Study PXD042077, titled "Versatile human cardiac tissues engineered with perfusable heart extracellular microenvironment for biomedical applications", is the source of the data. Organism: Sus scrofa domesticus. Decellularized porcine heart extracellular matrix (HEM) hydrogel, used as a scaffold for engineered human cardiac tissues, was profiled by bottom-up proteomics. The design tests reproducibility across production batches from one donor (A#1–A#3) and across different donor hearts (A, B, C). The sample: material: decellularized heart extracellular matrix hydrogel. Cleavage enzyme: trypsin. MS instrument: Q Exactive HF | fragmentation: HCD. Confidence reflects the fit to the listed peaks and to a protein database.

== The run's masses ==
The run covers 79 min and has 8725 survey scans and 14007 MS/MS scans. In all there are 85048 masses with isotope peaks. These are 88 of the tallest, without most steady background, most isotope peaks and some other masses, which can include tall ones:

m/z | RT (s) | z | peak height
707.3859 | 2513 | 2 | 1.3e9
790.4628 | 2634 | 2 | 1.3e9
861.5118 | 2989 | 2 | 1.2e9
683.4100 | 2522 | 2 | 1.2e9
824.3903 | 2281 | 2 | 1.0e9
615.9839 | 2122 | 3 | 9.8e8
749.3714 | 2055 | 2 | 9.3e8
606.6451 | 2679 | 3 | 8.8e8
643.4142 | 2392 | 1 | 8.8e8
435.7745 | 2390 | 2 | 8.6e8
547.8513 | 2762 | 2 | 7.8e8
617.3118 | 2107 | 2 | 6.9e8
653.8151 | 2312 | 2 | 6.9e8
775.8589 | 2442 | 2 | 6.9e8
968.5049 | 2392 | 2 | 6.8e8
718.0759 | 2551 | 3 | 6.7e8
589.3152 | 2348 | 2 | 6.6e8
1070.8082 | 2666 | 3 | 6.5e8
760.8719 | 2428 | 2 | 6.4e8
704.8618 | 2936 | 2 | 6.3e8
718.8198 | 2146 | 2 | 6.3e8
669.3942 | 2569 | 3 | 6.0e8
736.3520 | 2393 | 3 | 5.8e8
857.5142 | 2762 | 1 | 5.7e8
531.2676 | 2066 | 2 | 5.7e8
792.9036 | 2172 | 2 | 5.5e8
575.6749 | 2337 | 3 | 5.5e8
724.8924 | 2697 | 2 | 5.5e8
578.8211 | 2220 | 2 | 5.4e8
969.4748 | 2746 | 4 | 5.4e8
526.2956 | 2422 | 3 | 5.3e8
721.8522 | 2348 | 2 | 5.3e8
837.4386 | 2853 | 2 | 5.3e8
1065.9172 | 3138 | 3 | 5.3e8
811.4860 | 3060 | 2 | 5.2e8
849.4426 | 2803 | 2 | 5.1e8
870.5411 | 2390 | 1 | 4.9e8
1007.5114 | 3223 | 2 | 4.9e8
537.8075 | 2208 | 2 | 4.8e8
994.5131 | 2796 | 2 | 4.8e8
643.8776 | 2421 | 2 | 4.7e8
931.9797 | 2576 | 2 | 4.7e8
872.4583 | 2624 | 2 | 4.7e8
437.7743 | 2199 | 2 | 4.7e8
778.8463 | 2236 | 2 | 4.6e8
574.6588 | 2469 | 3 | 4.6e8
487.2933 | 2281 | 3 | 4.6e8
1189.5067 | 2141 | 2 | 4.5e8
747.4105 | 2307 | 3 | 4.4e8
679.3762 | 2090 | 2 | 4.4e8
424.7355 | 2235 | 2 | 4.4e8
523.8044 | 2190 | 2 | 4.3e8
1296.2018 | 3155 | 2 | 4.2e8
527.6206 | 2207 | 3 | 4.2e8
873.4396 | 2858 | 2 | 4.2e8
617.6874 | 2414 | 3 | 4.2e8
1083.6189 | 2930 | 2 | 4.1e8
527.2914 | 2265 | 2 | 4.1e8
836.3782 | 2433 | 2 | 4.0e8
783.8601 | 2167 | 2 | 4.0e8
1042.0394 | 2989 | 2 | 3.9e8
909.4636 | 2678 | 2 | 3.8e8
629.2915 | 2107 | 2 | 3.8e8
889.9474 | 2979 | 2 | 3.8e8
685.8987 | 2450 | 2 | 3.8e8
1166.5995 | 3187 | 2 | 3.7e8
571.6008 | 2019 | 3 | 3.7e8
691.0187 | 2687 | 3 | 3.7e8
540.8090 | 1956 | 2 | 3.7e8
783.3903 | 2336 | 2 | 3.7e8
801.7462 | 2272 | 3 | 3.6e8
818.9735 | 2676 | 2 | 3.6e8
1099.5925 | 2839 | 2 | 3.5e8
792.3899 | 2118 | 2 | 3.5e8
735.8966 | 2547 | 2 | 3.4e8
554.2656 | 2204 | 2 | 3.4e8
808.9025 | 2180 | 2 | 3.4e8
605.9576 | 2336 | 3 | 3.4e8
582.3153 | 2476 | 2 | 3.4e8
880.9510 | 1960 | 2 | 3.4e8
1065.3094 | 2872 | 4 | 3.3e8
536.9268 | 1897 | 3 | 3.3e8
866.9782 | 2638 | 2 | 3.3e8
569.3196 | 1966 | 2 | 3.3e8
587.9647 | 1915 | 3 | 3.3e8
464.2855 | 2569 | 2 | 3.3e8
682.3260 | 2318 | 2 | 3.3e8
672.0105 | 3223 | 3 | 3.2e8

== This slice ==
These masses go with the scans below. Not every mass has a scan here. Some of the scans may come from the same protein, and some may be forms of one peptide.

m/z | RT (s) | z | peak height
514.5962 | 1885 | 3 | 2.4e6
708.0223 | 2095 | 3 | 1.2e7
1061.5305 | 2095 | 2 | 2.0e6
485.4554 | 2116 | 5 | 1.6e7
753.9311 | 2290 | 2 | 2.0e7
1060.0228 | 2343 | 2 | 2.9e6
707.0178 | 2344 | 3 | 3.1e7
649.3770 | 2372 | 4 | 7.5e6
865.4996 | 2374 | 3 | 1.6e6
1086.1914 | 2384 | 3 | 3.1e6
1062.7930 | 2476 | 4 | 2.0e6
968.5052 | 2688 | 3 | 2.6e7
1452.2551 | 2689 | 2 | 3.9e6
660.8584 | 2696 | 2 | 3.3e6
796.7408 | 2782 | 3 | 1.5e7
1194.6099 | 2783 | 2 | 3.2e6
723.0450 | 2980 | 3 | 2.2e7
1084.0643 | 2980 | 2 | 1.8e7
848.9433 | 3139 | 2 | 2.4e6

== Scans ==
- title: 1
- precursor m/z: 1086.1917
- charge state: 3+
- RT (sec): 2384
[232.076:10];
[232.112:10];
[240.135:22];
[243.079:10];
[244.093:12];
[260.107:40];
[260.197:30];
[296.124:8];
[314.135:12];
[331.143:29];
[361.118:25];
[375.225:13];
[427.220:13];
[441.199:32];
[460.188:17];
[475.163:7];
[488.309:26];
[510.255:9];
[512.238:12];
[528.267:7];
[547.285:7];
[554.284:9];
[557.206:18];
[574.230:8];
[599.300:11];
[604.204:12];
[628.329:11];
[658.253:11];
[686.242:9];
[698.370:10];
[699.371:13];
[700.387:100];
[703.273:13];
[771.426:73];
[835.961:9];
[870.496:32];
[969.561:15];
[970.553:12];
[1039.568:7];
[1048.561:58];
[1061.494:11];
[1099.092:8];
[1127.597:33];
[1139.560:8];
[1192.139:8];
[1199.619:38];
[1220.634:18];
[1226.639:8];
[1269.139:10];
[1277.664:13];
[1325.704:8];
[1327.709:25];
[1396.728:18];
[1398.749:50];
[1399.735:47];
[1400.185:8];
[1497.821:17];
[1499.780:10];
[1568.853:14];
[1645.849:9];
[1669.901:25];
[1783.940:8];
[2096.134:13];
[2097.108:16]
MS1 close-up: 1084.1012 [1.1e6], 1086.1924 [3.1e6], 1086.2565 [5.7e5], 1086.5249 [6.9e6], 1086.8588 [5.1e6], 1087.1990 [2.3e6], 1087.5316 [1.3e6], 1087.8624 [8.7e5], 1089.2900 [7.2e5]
Peak annotations: 260.197 y2 +LK; 375.225 y3 +D; 488.309 y4 +L; 700.387 y6 +PD; 771.426 y7 +A; 870.496 y8 +V; 969.561 y9 +V; 1199.619 y11 +DD; 1327.709 y12 +K; 1398.749 y13 +A; 1497.821 y14 +V; 1568.853 y15 +A; 1669.901 y16 +T; 2096.134 y20; 1048.561 y20^2; 1099.092 y21^2 +T; 1127.597 y22^2 +G; 1220.634 y24^2 +GE; 260.107 b2 +VC(cam); 331.143 b3 +A; 460.188 b4 +E; 574.230 b5 +N; 703.273 b6 +E; 1269.139 y25-17^2; 557.206 b5-17; 686.242 b6-17; 232.112 a2; 232.076 internal-C(cam)A; 244.093 internal-EN; 296.124 internal-PSE-18; 314.135 internal-PSE; 361.118 internal-C(cam)AE; 427.220 internal-PSEI; 441.199 internal-PDLD; 475.163 internal-C(cam)AEN; 528.267 internal-PSEIT; 554.284 internal-PDLDL; 599.300 internal-PSEITA
Putative peptide: VC(cam)AENENGEGTPSEITAVAKDDVVAPDLDLK
Confidence: 0.99
Not ruled out: n/a
Source protein: Titin (A0A8D0P1X1)

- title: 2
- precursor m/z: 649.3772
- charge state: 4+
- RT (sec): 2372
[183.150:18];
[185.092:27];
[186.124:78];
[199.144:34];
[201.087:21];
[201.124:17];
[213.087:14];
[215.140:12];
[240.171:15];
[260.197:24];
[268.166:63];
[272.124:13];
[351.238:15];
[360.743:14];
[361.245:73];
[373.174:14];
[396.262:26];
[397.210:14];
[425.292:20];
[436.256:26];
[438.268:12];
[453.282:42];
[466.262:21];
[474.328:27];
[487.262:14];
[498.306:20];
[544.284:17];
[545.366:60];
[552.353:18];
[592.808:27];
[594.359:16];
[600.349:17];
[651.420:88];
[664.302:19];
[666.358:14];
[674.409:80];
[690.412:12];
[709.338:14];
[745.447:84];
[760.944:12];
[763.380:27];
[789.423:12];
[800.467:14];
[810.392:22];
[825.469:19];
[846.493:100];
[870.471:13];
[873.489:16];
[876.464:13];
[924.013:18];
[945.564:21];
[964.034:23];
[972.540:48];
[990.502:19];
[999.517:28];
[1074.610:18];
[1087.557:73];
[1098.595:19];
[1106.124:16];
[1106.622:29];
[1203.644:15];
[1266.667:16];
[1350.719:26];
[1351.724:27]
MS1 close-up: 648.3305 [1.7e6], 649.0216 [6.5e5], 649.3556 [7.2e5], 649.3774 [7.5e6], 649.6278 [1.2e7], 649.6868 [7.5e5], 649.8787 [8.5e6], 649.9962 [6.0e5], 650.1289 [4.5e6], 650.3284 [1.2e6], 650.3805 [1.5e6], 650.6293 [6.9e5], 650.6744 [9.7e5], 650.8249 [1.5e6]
Peak annotations: 260.197 y2 +LK; 361.245 y3 +T; 474.328 y4 +I; 545.366 y5 +A; 674.409 y6 +E; 745.447 y7 +A; 846.493 y8 +T; 945.564 y9 +V; 1074.610 y10 +E; 1203.644 y11 +E; 1350.719 y12 +F; 873.489 y16^2; 924.013 y17^2 +T; 972.540 y18^2 +P; 1106.124 y21^2 +PGI; 199.144 b2 +VV; 651.420 b7; 760.944 b15^2; 825.469 b16^2 +E; 964.034 y18-17^2; 186.124 internal-GK; 201.087 internal-AE; 201.124 internal-VT; 215.140 internal-IT; 268.166 internal-PGI; 272.124 internal-AEA; 373.174 internal-TAEA; 396.262 internal-KPGI; 594.359 internal-PTGPIK; 1106.622 y21^2 M+1; 1351.724 y12 M+1
Putative peptide: VVGKPGIPTGPIKFEEVTAEAITLK
Confidence: 0.99
Not ruled out: n/a
Source protein: Titin (A0A8D0P1X1)

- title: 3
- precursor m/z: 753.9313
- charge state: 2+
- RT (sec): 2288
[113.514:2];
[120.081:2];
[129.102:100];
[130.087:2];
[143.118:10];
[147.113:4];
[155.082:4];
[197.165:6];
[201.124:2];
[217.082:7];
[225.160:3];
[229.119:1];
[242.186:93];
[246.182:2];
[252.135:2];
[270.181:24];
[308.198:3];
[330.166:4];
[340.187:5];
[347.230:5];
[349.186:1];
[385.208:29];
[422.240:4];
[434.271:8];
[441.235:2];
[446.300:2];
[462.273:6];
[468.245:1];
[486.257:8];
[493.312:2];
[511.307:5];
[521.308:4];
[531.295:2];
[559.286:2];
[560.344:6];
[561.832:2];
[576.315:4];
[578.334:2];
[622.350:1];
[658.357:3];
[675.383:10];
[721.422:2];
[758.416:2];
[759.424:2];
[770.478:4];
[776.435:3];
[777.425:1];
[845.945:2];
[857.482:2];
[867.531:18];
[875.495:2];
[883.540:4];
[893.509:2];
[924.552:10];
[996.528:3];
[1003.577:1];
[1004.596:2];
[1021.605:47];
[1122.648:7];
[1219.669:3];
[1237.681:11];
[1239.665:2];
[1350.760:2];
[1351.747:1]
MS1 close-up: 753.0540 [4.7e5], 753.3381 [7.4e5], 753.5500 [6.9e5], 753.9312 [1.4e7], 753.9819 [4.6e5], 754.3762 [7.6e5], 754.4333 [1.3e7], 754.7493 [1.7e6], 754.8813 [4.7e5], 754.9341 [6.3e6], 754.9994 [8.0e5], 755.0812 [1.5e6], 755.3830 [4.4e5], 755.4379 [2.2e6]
Peak annotations: 147.113 y1 +K; 246.182 y2 +V; 347.230 y3 +T; 446.300 y4 +V; 560.344 y5 +N; 770.478 y7 +PI; 867.531 y8 +P; 434.271 y8^2; 924.552 y9 +G; 1021.605 y10 +P; 511.307 y10^2; 1122.648 y11 +T; 561.832 y11^2; 1237.681 y12 +D; 1350.760 y13 +L; 270.181 b2 +(cam)-VL; 385.208 b3 +D; 486.257 b4 +T; 130.087 y1-17; 1219.669 y12-18; 468.245 b4-18; 129.102 a1; 242.186 a2; 155.082 internal-PG; 201.124 internal-VT; 217.082 internal-DT; 229.119 internal-LD; 252.135 internal-PGP; 308.198 internal-PPI; 330.166 internal-LDT; 349.186 internal-PGPP; 422.240 internal-PPIN; 462.273 internal-PGPPI; 521.308 internal-PPINV; 576.315 internal-PGPPIN
Putative peptide: (cam)-VLDTPGPPINVTVK
Confidence: 0.85
Not ruled out: n/a
Source protein: Titin (A0A8D0P1X1)

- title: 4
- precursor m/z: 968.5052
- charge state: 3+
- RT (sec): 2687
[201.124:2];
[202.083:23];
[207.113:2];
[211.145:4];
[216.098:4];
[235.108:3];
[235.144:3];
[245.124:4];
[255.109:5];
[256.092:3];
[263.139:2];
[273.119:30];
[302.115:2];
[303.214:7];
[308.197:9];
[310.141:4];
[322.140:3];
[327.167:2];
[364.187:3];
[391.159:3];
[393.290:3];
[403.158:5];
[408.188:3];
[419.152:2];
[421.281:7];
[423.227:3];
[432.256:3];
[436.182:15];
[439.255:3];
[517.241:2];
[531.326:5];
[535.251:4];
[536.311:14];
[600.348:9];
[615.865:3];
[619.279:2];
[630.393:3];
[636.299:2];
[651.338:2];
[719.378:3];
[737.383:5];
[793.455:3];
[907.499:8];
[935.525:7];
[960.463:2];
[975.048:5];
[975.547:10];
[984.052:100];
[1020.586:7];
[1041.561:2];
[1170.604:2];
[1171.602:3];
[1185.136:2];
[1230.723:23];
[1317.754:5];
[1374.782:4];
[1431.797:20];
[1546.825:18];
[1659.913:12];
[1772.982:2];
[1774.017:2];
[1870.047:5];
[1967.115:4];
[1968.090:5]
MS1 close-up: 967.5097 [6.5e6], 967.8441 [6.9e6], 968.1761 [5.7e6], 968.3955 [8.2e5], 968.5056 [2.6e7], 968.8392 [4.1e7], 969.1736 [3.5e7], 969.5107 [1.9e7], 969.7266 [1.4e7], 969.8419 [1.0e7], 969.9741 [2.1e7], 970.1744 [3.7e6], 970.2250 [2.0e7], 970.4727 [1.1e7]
Peak annotations: 303.214 y2 +KR; 432.256 y3 +E; 531.326 y4 +V; 630.393 y5 +V; 793.455 y6 +Y; 907.499 y7 +N; 1020.586 y8 +I; 1230.723 y10 +PI; 615.865 y10^2; 1317.754 y11 +S; 1374.782 y12 +G; 1431.797 y13 +G; 1546.825 y14 +D; 1659.913 y15 +I; 1772.982 y16 +I; 1870.047 y17 +P; 935.525 y17^2; 984.052 y18^2 +P; 1041.561 y19^2 +D; 1185.136 y21^2 +TW; 202.083 b2 +NS; 273.119 b3 +A; 436.182 b4 +Y; 535.251 b5 +V; 636.299 b6 +T; 975.048 y18-18^2; 975.547 y18-17^2; 255.109 b3-18; 256.092 b3-17; 419.152 b4-17; 517.241 b5-18; 245.124 a3; 408.188 a4; 201.124 internal-VT; 207.113 internal-AY-28; 211.145 internal-PI; 235.108 internal-AY; 235.144 internal-YV-28; 263.139 internal-YV; 302.115 internal-WD; 308.197 internal-PPI; 310.141 internal-DPP; 322.140 internal-SAY; 364.187 internal-YVT; 421.281 internal-PPII; 423.227 internal-DPPI; 439.255 internal-PIID; 536.311 internal-PPIID
Putative peptide: NSAYVTWDPPIIDGGSPIINYVVEKR
Confidence: 0.99
Not ruled out: n/a
Source protein: Titin (A0A8D0P1X1)

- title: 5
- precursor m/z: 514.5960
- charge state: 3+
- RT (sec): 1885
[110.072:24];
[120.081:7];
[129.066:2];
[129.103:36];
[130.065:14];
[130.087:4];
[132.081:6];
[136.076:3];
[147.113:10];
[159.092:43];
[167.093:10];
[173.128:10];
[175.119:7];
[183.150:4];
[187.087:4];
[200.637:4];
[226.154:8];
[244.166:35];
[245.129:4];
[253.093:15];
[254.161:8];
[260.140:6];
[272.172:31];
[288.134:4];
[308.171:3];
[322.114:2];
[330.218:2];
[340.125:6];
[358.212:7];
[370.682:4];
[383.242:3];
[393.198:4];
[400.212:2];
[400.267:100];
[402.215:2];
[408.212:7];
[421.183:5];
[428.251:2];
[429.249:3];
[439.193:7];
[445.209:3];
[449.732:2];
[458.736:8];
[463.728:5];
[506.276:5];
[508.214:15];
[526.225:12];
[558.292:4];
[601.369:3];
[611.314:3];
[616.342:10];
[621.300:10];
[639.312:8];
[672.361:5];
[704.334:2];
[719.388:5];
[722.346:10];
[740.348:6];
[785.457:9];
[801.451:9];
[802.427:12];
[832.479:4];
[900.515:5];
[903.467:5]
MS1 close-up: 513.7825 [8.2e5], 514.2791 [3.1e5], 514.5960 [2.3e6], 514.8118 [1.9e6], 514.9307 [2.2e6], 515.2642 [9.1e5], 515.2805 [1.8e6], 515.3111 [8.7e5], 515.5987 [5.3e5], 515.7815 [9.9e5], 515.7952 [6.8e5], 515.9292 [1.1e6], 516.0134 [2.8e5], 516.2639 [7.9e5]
Peak annotations: 147.113 y1 +K; 400.267 y3 +PR; 200.637 y3^2; 616.342 y5 +TD; 802.427 y6 +W; 903.467 y7 +T; 253.093 b2 +HD; 340.125 b3 +S; 439.193 b4 +V; 526.225 b5 +S; 639.312 b6 +L; 740.348 b7 +T; 370.682 b7^2; 463.728 b8^2 +W; 129.103 y1-18; 130.087 y1-17; 383.242 y3-17; 393.198 y6-17^2; 322.114 b3-18; 421.183 b4-18; 508.214 b5-18; 621.300 b6-18; 722.346 b7-18; 611.314 a6; 254.161 internal-PR; 260.140 internal-TW-28; 288.134 internal-TW; 110.072 immonium H; 159.092 immonium W
Putative peptide: HDSVSLTWTDPRK
Confidence: 0.99
Not ruled out: n/a
Source protein: Titin (A0A8D0P1X1)

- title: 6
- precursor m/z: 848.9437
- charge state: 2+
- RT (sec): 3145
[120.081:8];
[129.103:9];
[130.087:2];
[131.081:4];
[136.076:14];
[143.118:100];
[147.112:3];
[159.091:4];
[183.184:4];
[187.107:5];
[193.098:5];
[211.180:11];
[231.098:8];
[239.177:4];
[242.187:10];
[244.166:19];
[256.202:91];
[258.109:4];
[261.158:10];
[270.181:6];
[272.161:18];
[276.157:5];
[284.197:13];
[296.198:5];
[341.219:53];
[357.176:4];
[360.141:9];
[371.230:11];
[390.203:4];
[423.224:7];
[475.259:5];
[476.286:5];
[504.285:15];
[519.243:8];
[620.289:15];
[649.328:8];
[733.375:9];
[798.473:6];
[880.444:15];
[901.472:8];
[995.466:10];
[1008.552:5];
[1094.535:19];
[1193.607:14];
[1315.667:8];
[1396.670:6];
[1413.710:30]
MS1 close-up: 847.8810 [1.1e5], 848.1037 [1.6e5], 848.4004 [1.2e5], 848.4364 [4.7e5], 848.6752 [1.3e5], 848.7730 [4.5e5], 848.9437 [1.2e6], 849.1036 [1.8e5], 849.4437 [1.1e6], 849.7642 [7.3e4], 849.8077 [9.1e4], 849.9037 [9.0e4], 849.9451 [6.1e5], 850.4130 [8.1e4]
Peak annotations: 147.112 y1 +K; 261.158 y2 +N; 390.203 y3 +E; 519.243 y4 +E; 620.289 y5 +T; 733.375 y6 +L; 880.444 y7 +F; 995.466 y8 +D; 1094.535 y9 +V; 1193.607 y10 +V; 1413.710 y12 +GY; 284.197 b2 +(cam)-II; 341.219 b3 +G; 504.285 b4 +Y; 129.103 y1-18; 130.087 y1-17; 1396.670 y12-17; 143.118 a1; 256.202 a2; 476.286 a4; 231.098 internal-TE; 360.141 internal-TEE; 475.259 internal-VDFL; 120.081 immonium F; 136.076 immonium Y
Putative peptide: (cam)-IIGYVVDFLTEENK
Confidence: 0.70
Not ruled out: n/a
Source protein: Titin (A0A8D0P1X1), if the peptide is right

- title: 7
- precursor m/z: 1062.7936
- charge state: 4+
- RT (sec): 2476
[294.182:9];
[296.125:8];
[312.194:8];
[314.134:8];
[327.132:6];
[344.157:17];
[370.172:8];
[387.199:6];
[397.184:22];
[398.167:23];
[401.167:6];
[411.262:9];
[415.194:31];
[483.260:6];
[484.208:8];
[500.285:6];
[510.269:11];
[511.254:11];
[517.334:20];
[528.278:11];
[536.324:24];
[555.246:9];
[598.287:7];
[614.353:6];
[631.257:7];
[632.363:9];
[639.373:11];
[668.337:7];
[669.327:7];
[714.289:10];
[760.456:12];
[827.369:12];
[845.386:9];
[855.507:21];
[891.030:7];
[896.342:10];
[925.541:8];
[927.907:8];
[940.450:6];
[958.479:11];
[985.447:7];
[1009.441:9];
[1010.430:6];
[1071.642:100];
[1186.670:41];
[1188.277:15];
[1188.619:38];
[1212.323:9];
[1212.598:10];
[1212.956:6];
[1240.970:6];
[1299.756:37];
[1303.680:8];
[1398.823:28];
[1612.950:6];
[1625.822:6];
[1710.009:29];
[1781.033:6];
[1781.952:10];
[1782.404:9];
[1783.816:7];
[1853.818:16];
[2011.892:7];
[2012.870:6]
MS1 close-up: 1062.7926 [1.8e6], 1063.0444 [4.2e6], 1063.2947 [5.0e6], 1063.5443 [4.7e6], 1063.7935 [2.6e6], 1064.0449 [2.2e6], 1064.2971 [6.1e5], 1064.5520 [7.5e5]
Peak annotations: 517.334 y5; 632.363 y6 +D; 760.456 y7 +K; 1071.642 y10 +PTI; 536.324 y10^2; 1186.670 y11 +D; 1299.756 y12 +L; 1398.823 y13 +V; 1612.950 y15 +TI; 1710.009 y16 +P; 855.507 y16^2; 1781.033 y17 +A; 891.030 y17^2; 1188.277 y32^3; 1240.970 y34^3 +SA; 344.157 b4; 415.194 b5 +A; 528.278 b6 +I; 614.353 y6-18; 327.132 b4-17; 397.184 b5-18; 398.167 b5-17; 510.269 b6-18; 511.254 b6-17; 598.287 b7-17; 668.337 b8-18; 669.327 b8-17; 387.199 a5; 500.285 a6; 294.182 internal-PTI-18; 296.125 internal-PSE-18; 312.194 internal-PTI; 314.134 internal-PSE; 401.167 internal-PSES; 411.262 internal-PTIV; 631.257 internal-PSESTE; 639.373 internal-PTIVLD; 1188.619 y32^3 M+1
Putative peptide: NTAGAISAPSESTETIIC(cam)KDEYEAPTIVLDPTIKDGLTVK
Confidence: 0.90
Not ruled out: n/a
Source protein: Titin (A0A8D0P1X1)

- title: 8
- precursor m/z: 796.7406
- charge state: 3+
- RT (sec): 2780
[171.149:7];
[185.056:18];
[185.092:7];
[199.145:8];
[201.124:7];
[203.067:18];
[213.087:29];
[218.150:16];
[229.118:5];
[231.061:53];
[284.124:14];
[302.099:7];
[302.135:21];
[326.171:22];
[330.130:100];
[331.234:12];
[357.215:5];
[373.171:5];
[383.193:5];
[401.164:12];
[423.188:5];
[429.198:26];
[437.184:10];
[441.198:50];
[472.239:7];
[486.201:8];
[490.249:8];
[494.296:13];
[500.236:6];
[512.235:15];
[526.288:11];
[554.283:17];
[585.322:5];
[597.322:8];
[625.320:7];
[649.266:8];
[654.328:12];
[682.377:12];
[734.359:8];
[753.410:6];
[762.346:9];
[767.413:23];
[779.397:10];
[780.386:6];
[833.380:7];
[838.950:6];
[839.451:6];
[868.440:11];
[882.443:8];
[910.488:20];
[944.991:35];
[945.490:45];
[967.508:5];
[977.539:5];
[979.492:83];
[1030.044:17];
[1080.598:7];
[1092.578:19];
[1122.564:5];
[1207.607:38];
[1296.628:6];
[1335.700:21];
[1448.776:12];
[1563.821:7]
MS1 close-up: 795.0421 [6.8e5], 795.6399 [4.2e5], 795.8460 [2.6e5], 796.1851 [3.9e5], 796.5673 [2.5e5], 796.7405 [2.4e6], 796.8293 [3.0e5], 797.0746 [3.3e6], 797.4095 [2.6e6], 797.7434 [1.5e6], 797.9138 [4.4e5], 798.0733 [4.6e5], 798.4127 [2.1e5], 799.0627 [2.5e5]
Peak annotations: 218.150 y2 +AK; 331.234 y3 +L; 494.296 y4 +Y; 654.328 y5 +C(cam); 767.413 y6 +L; 882.443 y7 +D; 979.492 y8 +P; 490.249 y8^2; 1092.578 y9 +I; 1207.607 y10 +D; 1335.700 y11 +K; 1448.776 y12 +L; 1563.821 y13 +D; 838.950 y14^2 +L; 944.991 y16^2 +PD; 1030.044 y18^2 +VA; 231.061 b2 +DD; 330.130 b3 +V; 429.198 b4 +V; 500.236 b5 +A; 1296.628 b12; 201.124 y2-17; 203.067 a2; 302.135 a3; 472.239 a5; 171.149 internal-VV-28; 185.092 internal-PD-28; 199.145 internal-VV; 213.087 internal-PD; 229.118 internal-DL; 284.124 internal-APD; 326.171 internal-PDL; 357.215 internal-DLK; 383.193 internal-VAPD; 437.184 internal-LC(cam)Y; 441.198 internal-PDLD; 486.201 internal-PDLC(cam); 554.283 internal-PDLDL; 649.266 internal-PDLC(cam)Y; 682.377 internal-PDLDLK; 762.346 internal-PDLC(cam)YL; 839.451 y14^2 M+1; 945.490 y16^2 M+1
Putative peptide: DDVVAPDLDLKDIPDLC(cam)YLAK
Confidence: 0.99
Not ruled out: n/a
Source protein: Titin (A0A8D0P1X1)

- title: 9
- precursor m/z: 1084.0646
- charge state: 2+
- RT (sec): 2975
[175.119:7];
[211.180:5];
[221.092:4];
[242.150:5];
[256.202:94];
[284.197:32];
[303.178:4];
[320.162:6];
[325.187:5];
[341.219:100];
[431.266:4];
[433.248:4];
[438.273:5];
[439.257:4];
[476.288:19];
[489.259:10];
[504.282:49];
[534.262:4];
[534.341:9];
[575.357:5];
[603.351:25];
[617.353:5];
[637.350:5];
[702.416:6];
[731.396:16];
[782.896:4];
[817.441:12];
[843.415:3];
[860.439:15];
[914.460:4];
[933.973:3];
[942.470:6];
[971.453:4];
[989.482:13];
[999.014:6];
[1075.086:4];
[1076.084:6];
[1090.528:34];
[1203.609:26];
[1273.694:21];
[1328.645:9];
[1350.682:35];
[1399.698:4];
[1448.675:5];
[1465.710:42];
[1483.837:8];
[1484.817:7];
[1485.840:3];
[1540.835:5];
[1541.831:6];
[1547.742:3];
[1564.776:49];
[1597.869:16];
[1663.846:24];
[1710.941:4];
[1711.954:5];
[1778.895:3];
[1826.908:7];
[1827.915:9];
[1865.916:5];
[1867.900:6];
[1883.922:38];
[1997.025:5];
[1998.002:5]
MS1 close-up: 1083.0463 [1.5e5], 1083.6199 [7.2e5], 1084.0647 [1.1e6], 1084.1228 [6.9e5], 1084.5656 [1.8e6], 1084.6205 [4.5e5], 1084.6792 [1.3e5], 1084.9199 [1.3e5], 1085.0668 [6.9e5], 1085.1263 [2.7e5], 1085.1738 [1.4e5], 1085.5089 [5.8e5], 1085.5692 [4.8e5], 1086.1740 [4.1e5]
Peak annotations: 175.119 y1 +R; 303.178 y2 +Q; 489.259 y3 +W; 617.353 y4 +K; 731.396 y5 +N; 860.439 y6 +E; 989.482 y7 +E; 1090.528 y8 +T; 1203.609 y9 +L; 1350.682 y10 +F; 1465.710 y11 +D; 1564.776 y12 +V; 782.896 y12^2; 1663.846 y13 +V; 1826.908 y14 +Y; 1883.922 y15 +G; 942.470 y15^2; 1997.025 y16 +I; 999.014 y16^2; 284.197 b2 +(cam)-II; 341.219 b3 +G; 504.282 b4 +Y; 603.351 b5 +V; 702.416 b6 +V; 817.441 b7 +D; 843.415 y6-17; 1448.675 y11-17; 1547.742 y12-17; 1865.916 y15-18; 256.202 a2; 476.288 a4; 575.357 a5; 221.092 internal-GY; 320.162 internal-GYV; 433.248 internal-IGYV; 1827.915 y14 M+1
Putative peptide: (cam)-IIGYVVDFLTEENKWQR
Confidence: 0.85
Not ruled out: n/a
Source protein: Titin (A0A8D0P1X1)

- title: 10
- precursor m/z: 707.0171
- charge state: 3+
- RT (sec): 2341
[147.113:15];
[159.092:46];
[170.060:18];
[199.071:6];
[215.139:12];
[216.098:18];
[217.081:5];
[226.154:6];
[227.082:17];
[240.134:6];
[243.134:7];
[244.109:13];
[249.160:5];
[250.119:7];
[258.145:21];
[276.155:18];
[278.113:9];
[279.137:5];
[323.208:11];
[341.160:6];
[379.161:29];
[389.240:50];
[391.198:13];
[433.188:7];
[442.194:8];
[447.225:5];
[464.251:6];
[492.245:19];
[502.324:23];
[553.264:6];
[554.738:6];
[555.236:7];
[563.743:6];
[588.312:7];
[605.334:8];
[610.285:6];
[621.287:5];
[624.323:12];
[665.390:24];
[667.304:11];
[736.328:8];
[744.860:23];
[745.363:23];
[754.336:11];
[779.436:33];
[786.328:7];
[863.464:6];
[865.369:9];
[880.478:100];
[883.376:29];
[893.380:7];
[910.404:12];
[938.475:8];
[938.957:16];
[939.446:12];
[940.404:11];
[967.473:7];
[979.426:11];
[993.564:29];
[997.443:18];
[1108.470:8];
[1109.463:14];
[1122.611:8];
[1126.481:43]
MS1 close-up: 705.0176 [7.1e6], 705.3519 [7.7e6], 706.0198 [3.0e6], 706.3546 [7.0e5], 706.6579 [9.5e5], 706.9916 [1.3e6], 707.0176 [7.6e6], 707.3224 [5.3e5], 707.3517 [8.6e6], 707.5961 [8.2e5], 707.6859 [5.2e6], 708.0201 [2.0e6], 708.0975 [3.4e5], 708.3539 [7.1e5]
Peak annotations: 147.113 y1 +K; 276.155 y2 +E; 389.240 y3 +L; 502.324 y4 +I; 665.390 y5 +Y; 779.436 y6 +N; 880.478 y7 +T; 993.564 y8 +I; 1122.611 y9 +E; 605.334 y10^2 +S; 938.475 y17^2; 244.109 b2 +WG; 341.160 b3 +P; 910.404 b9; 997.443 b10 +S; 1126.481 b11 +E; 563.743 b11^2; 258.145 y2-18; 863.464 y7-17; 893.380 b9-17; 979.426 b10-18; 1108.470 b11-18; 1109.463 b11-17; 554.738 b11-18^2; 555.236 b11-17^2; 199.071 internal-SE-18; 215.139 internal-IT; 216.098 internal-TN; 217.081 internal-SE; 226.154 internal-PK; 243.134 internal-EI; 250.119 internal-NY-28; 278.113 internal-NY; 323.208 internal-PPK; 379.161 internal-TNY; 391.198 internal-NYI; 492.245 internal-ITNY; 553.264 internal-PPKDD; 610.285 internal-PPKDDG; 159.092 immonium W
Putative peptide: WGPPKDDGGSEITNYILEK
Confidence: 0.99
Not ruled out: n/a
Source protein: Titin (A0A8D0P1X1)

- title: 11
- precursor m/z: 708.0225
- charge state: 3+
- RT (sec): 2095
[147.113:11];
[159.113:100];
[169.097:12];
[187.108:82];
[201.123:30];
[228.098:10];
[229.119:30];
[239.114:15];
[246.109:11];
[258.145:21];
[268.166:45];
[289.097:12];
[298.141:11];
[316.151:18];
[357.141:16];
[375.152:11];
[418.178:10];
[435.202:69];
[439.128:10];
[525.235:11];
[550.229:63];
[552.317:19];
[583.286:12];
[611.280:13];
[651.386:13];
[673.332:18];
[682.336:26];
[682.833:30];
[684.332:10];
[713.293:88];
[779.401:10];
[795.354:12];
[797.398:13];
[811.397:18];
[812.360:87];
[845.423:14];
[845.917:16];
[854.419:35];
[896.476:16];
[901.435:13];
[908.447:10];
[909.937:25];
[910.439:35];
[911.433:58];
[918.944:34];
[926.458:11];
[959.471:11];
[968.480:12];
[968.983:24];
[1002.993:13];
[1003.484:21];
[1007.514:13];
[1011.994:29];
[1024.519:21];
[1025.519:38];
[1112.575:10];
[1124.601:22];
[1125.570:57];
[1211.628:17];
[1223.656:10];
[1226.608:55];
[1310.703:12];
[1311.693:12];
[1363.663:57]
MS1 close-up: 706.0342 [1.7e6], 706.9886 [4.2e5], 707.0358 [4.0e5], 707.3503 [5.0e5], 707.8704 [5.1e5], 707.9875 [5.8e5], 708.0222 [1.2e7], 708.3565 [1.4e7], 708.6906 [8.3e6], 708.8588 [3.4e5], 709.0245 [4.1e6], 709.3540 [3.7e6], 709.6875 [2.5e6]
Peak annotations: 147.113 y1 +K; 435.202 y3 +C(cam)Q; 550.229 y4 +D; 713.293 y5 +Y; 812.360 y6 +V; 911.433 y7 +V; 1024.519 y8 +L; 1125.570 y9 +T; 1226.608 y10 +T; 1363.663 y11 +H; 682.336 y11^2; 854.419 y15^2; 918.944 y16^2 +E; 968.480 y17^2 +V; 1011.994 y18^2 +S; 187.108 b2 +VS; 1211.628 b12; 1310.703 b13 +V; 258.145 y2-17; 418.178 y3-17; 673.332 y11-18^2; 845.423 y15-18^2; 845.917 y15-17^2; 909.937 y16-18^2; 910.439 y16-17^2; 959.471 y17-18^2; 1002.993 y18-18^2; 1003.484 y18-17^2; 169.097 b2-18; 268.166 b3-18; 159.113 a2; 201.123 internal-VE-28; 228.098 internal-SSA-18; 229.119 internal-VE; 239.114 internal-HT; 246.109 internal-SSA; 289.097 internal-C(cam)Q; 298.141 internal-SVE-18; 316.151 internal-SVE; 375.152 internal-ESSA; 439.128 internal-YDC(cam); 682.833 y11^2 M+1; 968.983 y17^2 M+1
Putative peptide: VSVESSAVHTTLVVYDC(cam)QK
Confidence: 0.99
Not ruled out: n/a
Source protein: Titin (A0A8D0P1X1)

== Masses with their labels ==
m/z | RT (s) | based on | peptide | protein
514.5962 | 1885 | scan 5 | HDSVSLTWTDPRK | Titin (A0A8D0P1X1)
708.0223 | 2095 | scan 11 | VSVESSAVHTTLVVYDC(cam)QK | Titin (A0A8D0P1X1)
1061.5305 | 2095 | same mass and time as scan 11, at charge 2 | VSVESSAVHTTLVVYDC(cam)QK | Titin (A0A8D0P1X1)
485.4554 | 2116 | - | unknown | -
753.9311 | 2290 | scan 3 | (cam)-VLDTPGPPINVTVK | Titin (A0A8D0P1X1)
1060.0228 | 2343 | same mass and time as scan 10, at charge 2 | WGPPKDDGGSEITNYILEK | Titin (A0A8D0P1X1)
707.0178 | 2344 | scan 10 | WGPPKDDGGSEITNYILEK | Titin (A0A8D0P1X1)
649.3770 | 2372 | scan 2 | VVGKPGIPTGPIKFEEVTAEAITLK | Titin (A0A8D0P1X1)
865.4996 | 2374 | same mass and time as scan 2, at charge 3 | VVGKPGIPTGPIKFEEVTAEAITLK | Titin (A0A8D0P1X1)
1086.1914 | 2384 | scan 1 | VC(cam)AENENGEGTPSEITAVAKDDVVAPDLDLK | Titin (A0A8D0P1X1)
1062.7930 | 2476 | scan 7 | NTAGAISAPSESTETIIC(cam)KDEYEAPTIVLDPTIKDGLTVK | Titin (A0A8D0P1X1)
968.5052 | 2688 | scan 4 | NSAYVTWDPPIIDGGSPIINYVVEKR | Titin (A0A8D0P1X1)
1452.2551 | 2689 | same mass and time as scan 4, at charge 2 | NSAYVTWDPPIIDGGSPIINYVVEKR | Titin (A0A8D0P1X1)
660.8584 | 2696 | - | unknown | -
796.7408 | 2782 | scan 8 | DDVVAPDLDLKDIPDLC(cam)YLAK | Titin (A0A8D0P1X1)
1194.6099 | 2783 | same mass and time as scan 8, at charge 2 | DDVVAPDLDLKDIPDLC(cam)YLAK | Titin (A0A8D0P1X1)
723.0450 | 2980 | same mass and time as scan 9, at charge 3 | (cam)-IIGYVVDFLTEENKWQR | Titin (A0A8D0P1X1)
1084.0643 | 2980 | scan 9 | (cam)-IIGYVVDFLTEENKWQR | Titin (A0A8D0P1X1)
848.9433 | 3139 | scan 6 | (cam)-IIGYVVDFLTEENK (uncertain) | Titin (A0A8D0P1X1), if the peptide is right

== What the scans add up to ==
- Scans 1, 2, 3, 4, 5, 7, 8, 9, 10 and 11: 10 peptides of Titin (A0A8D0P1X1). These scans cover residues 13391-13404, 13409-13434, 13523-13539, 13563-13603, 13637-13655, 13680-13723, 13797-13809 and 13960-13999 of its 27034 residues. Scan 6 may belong here too.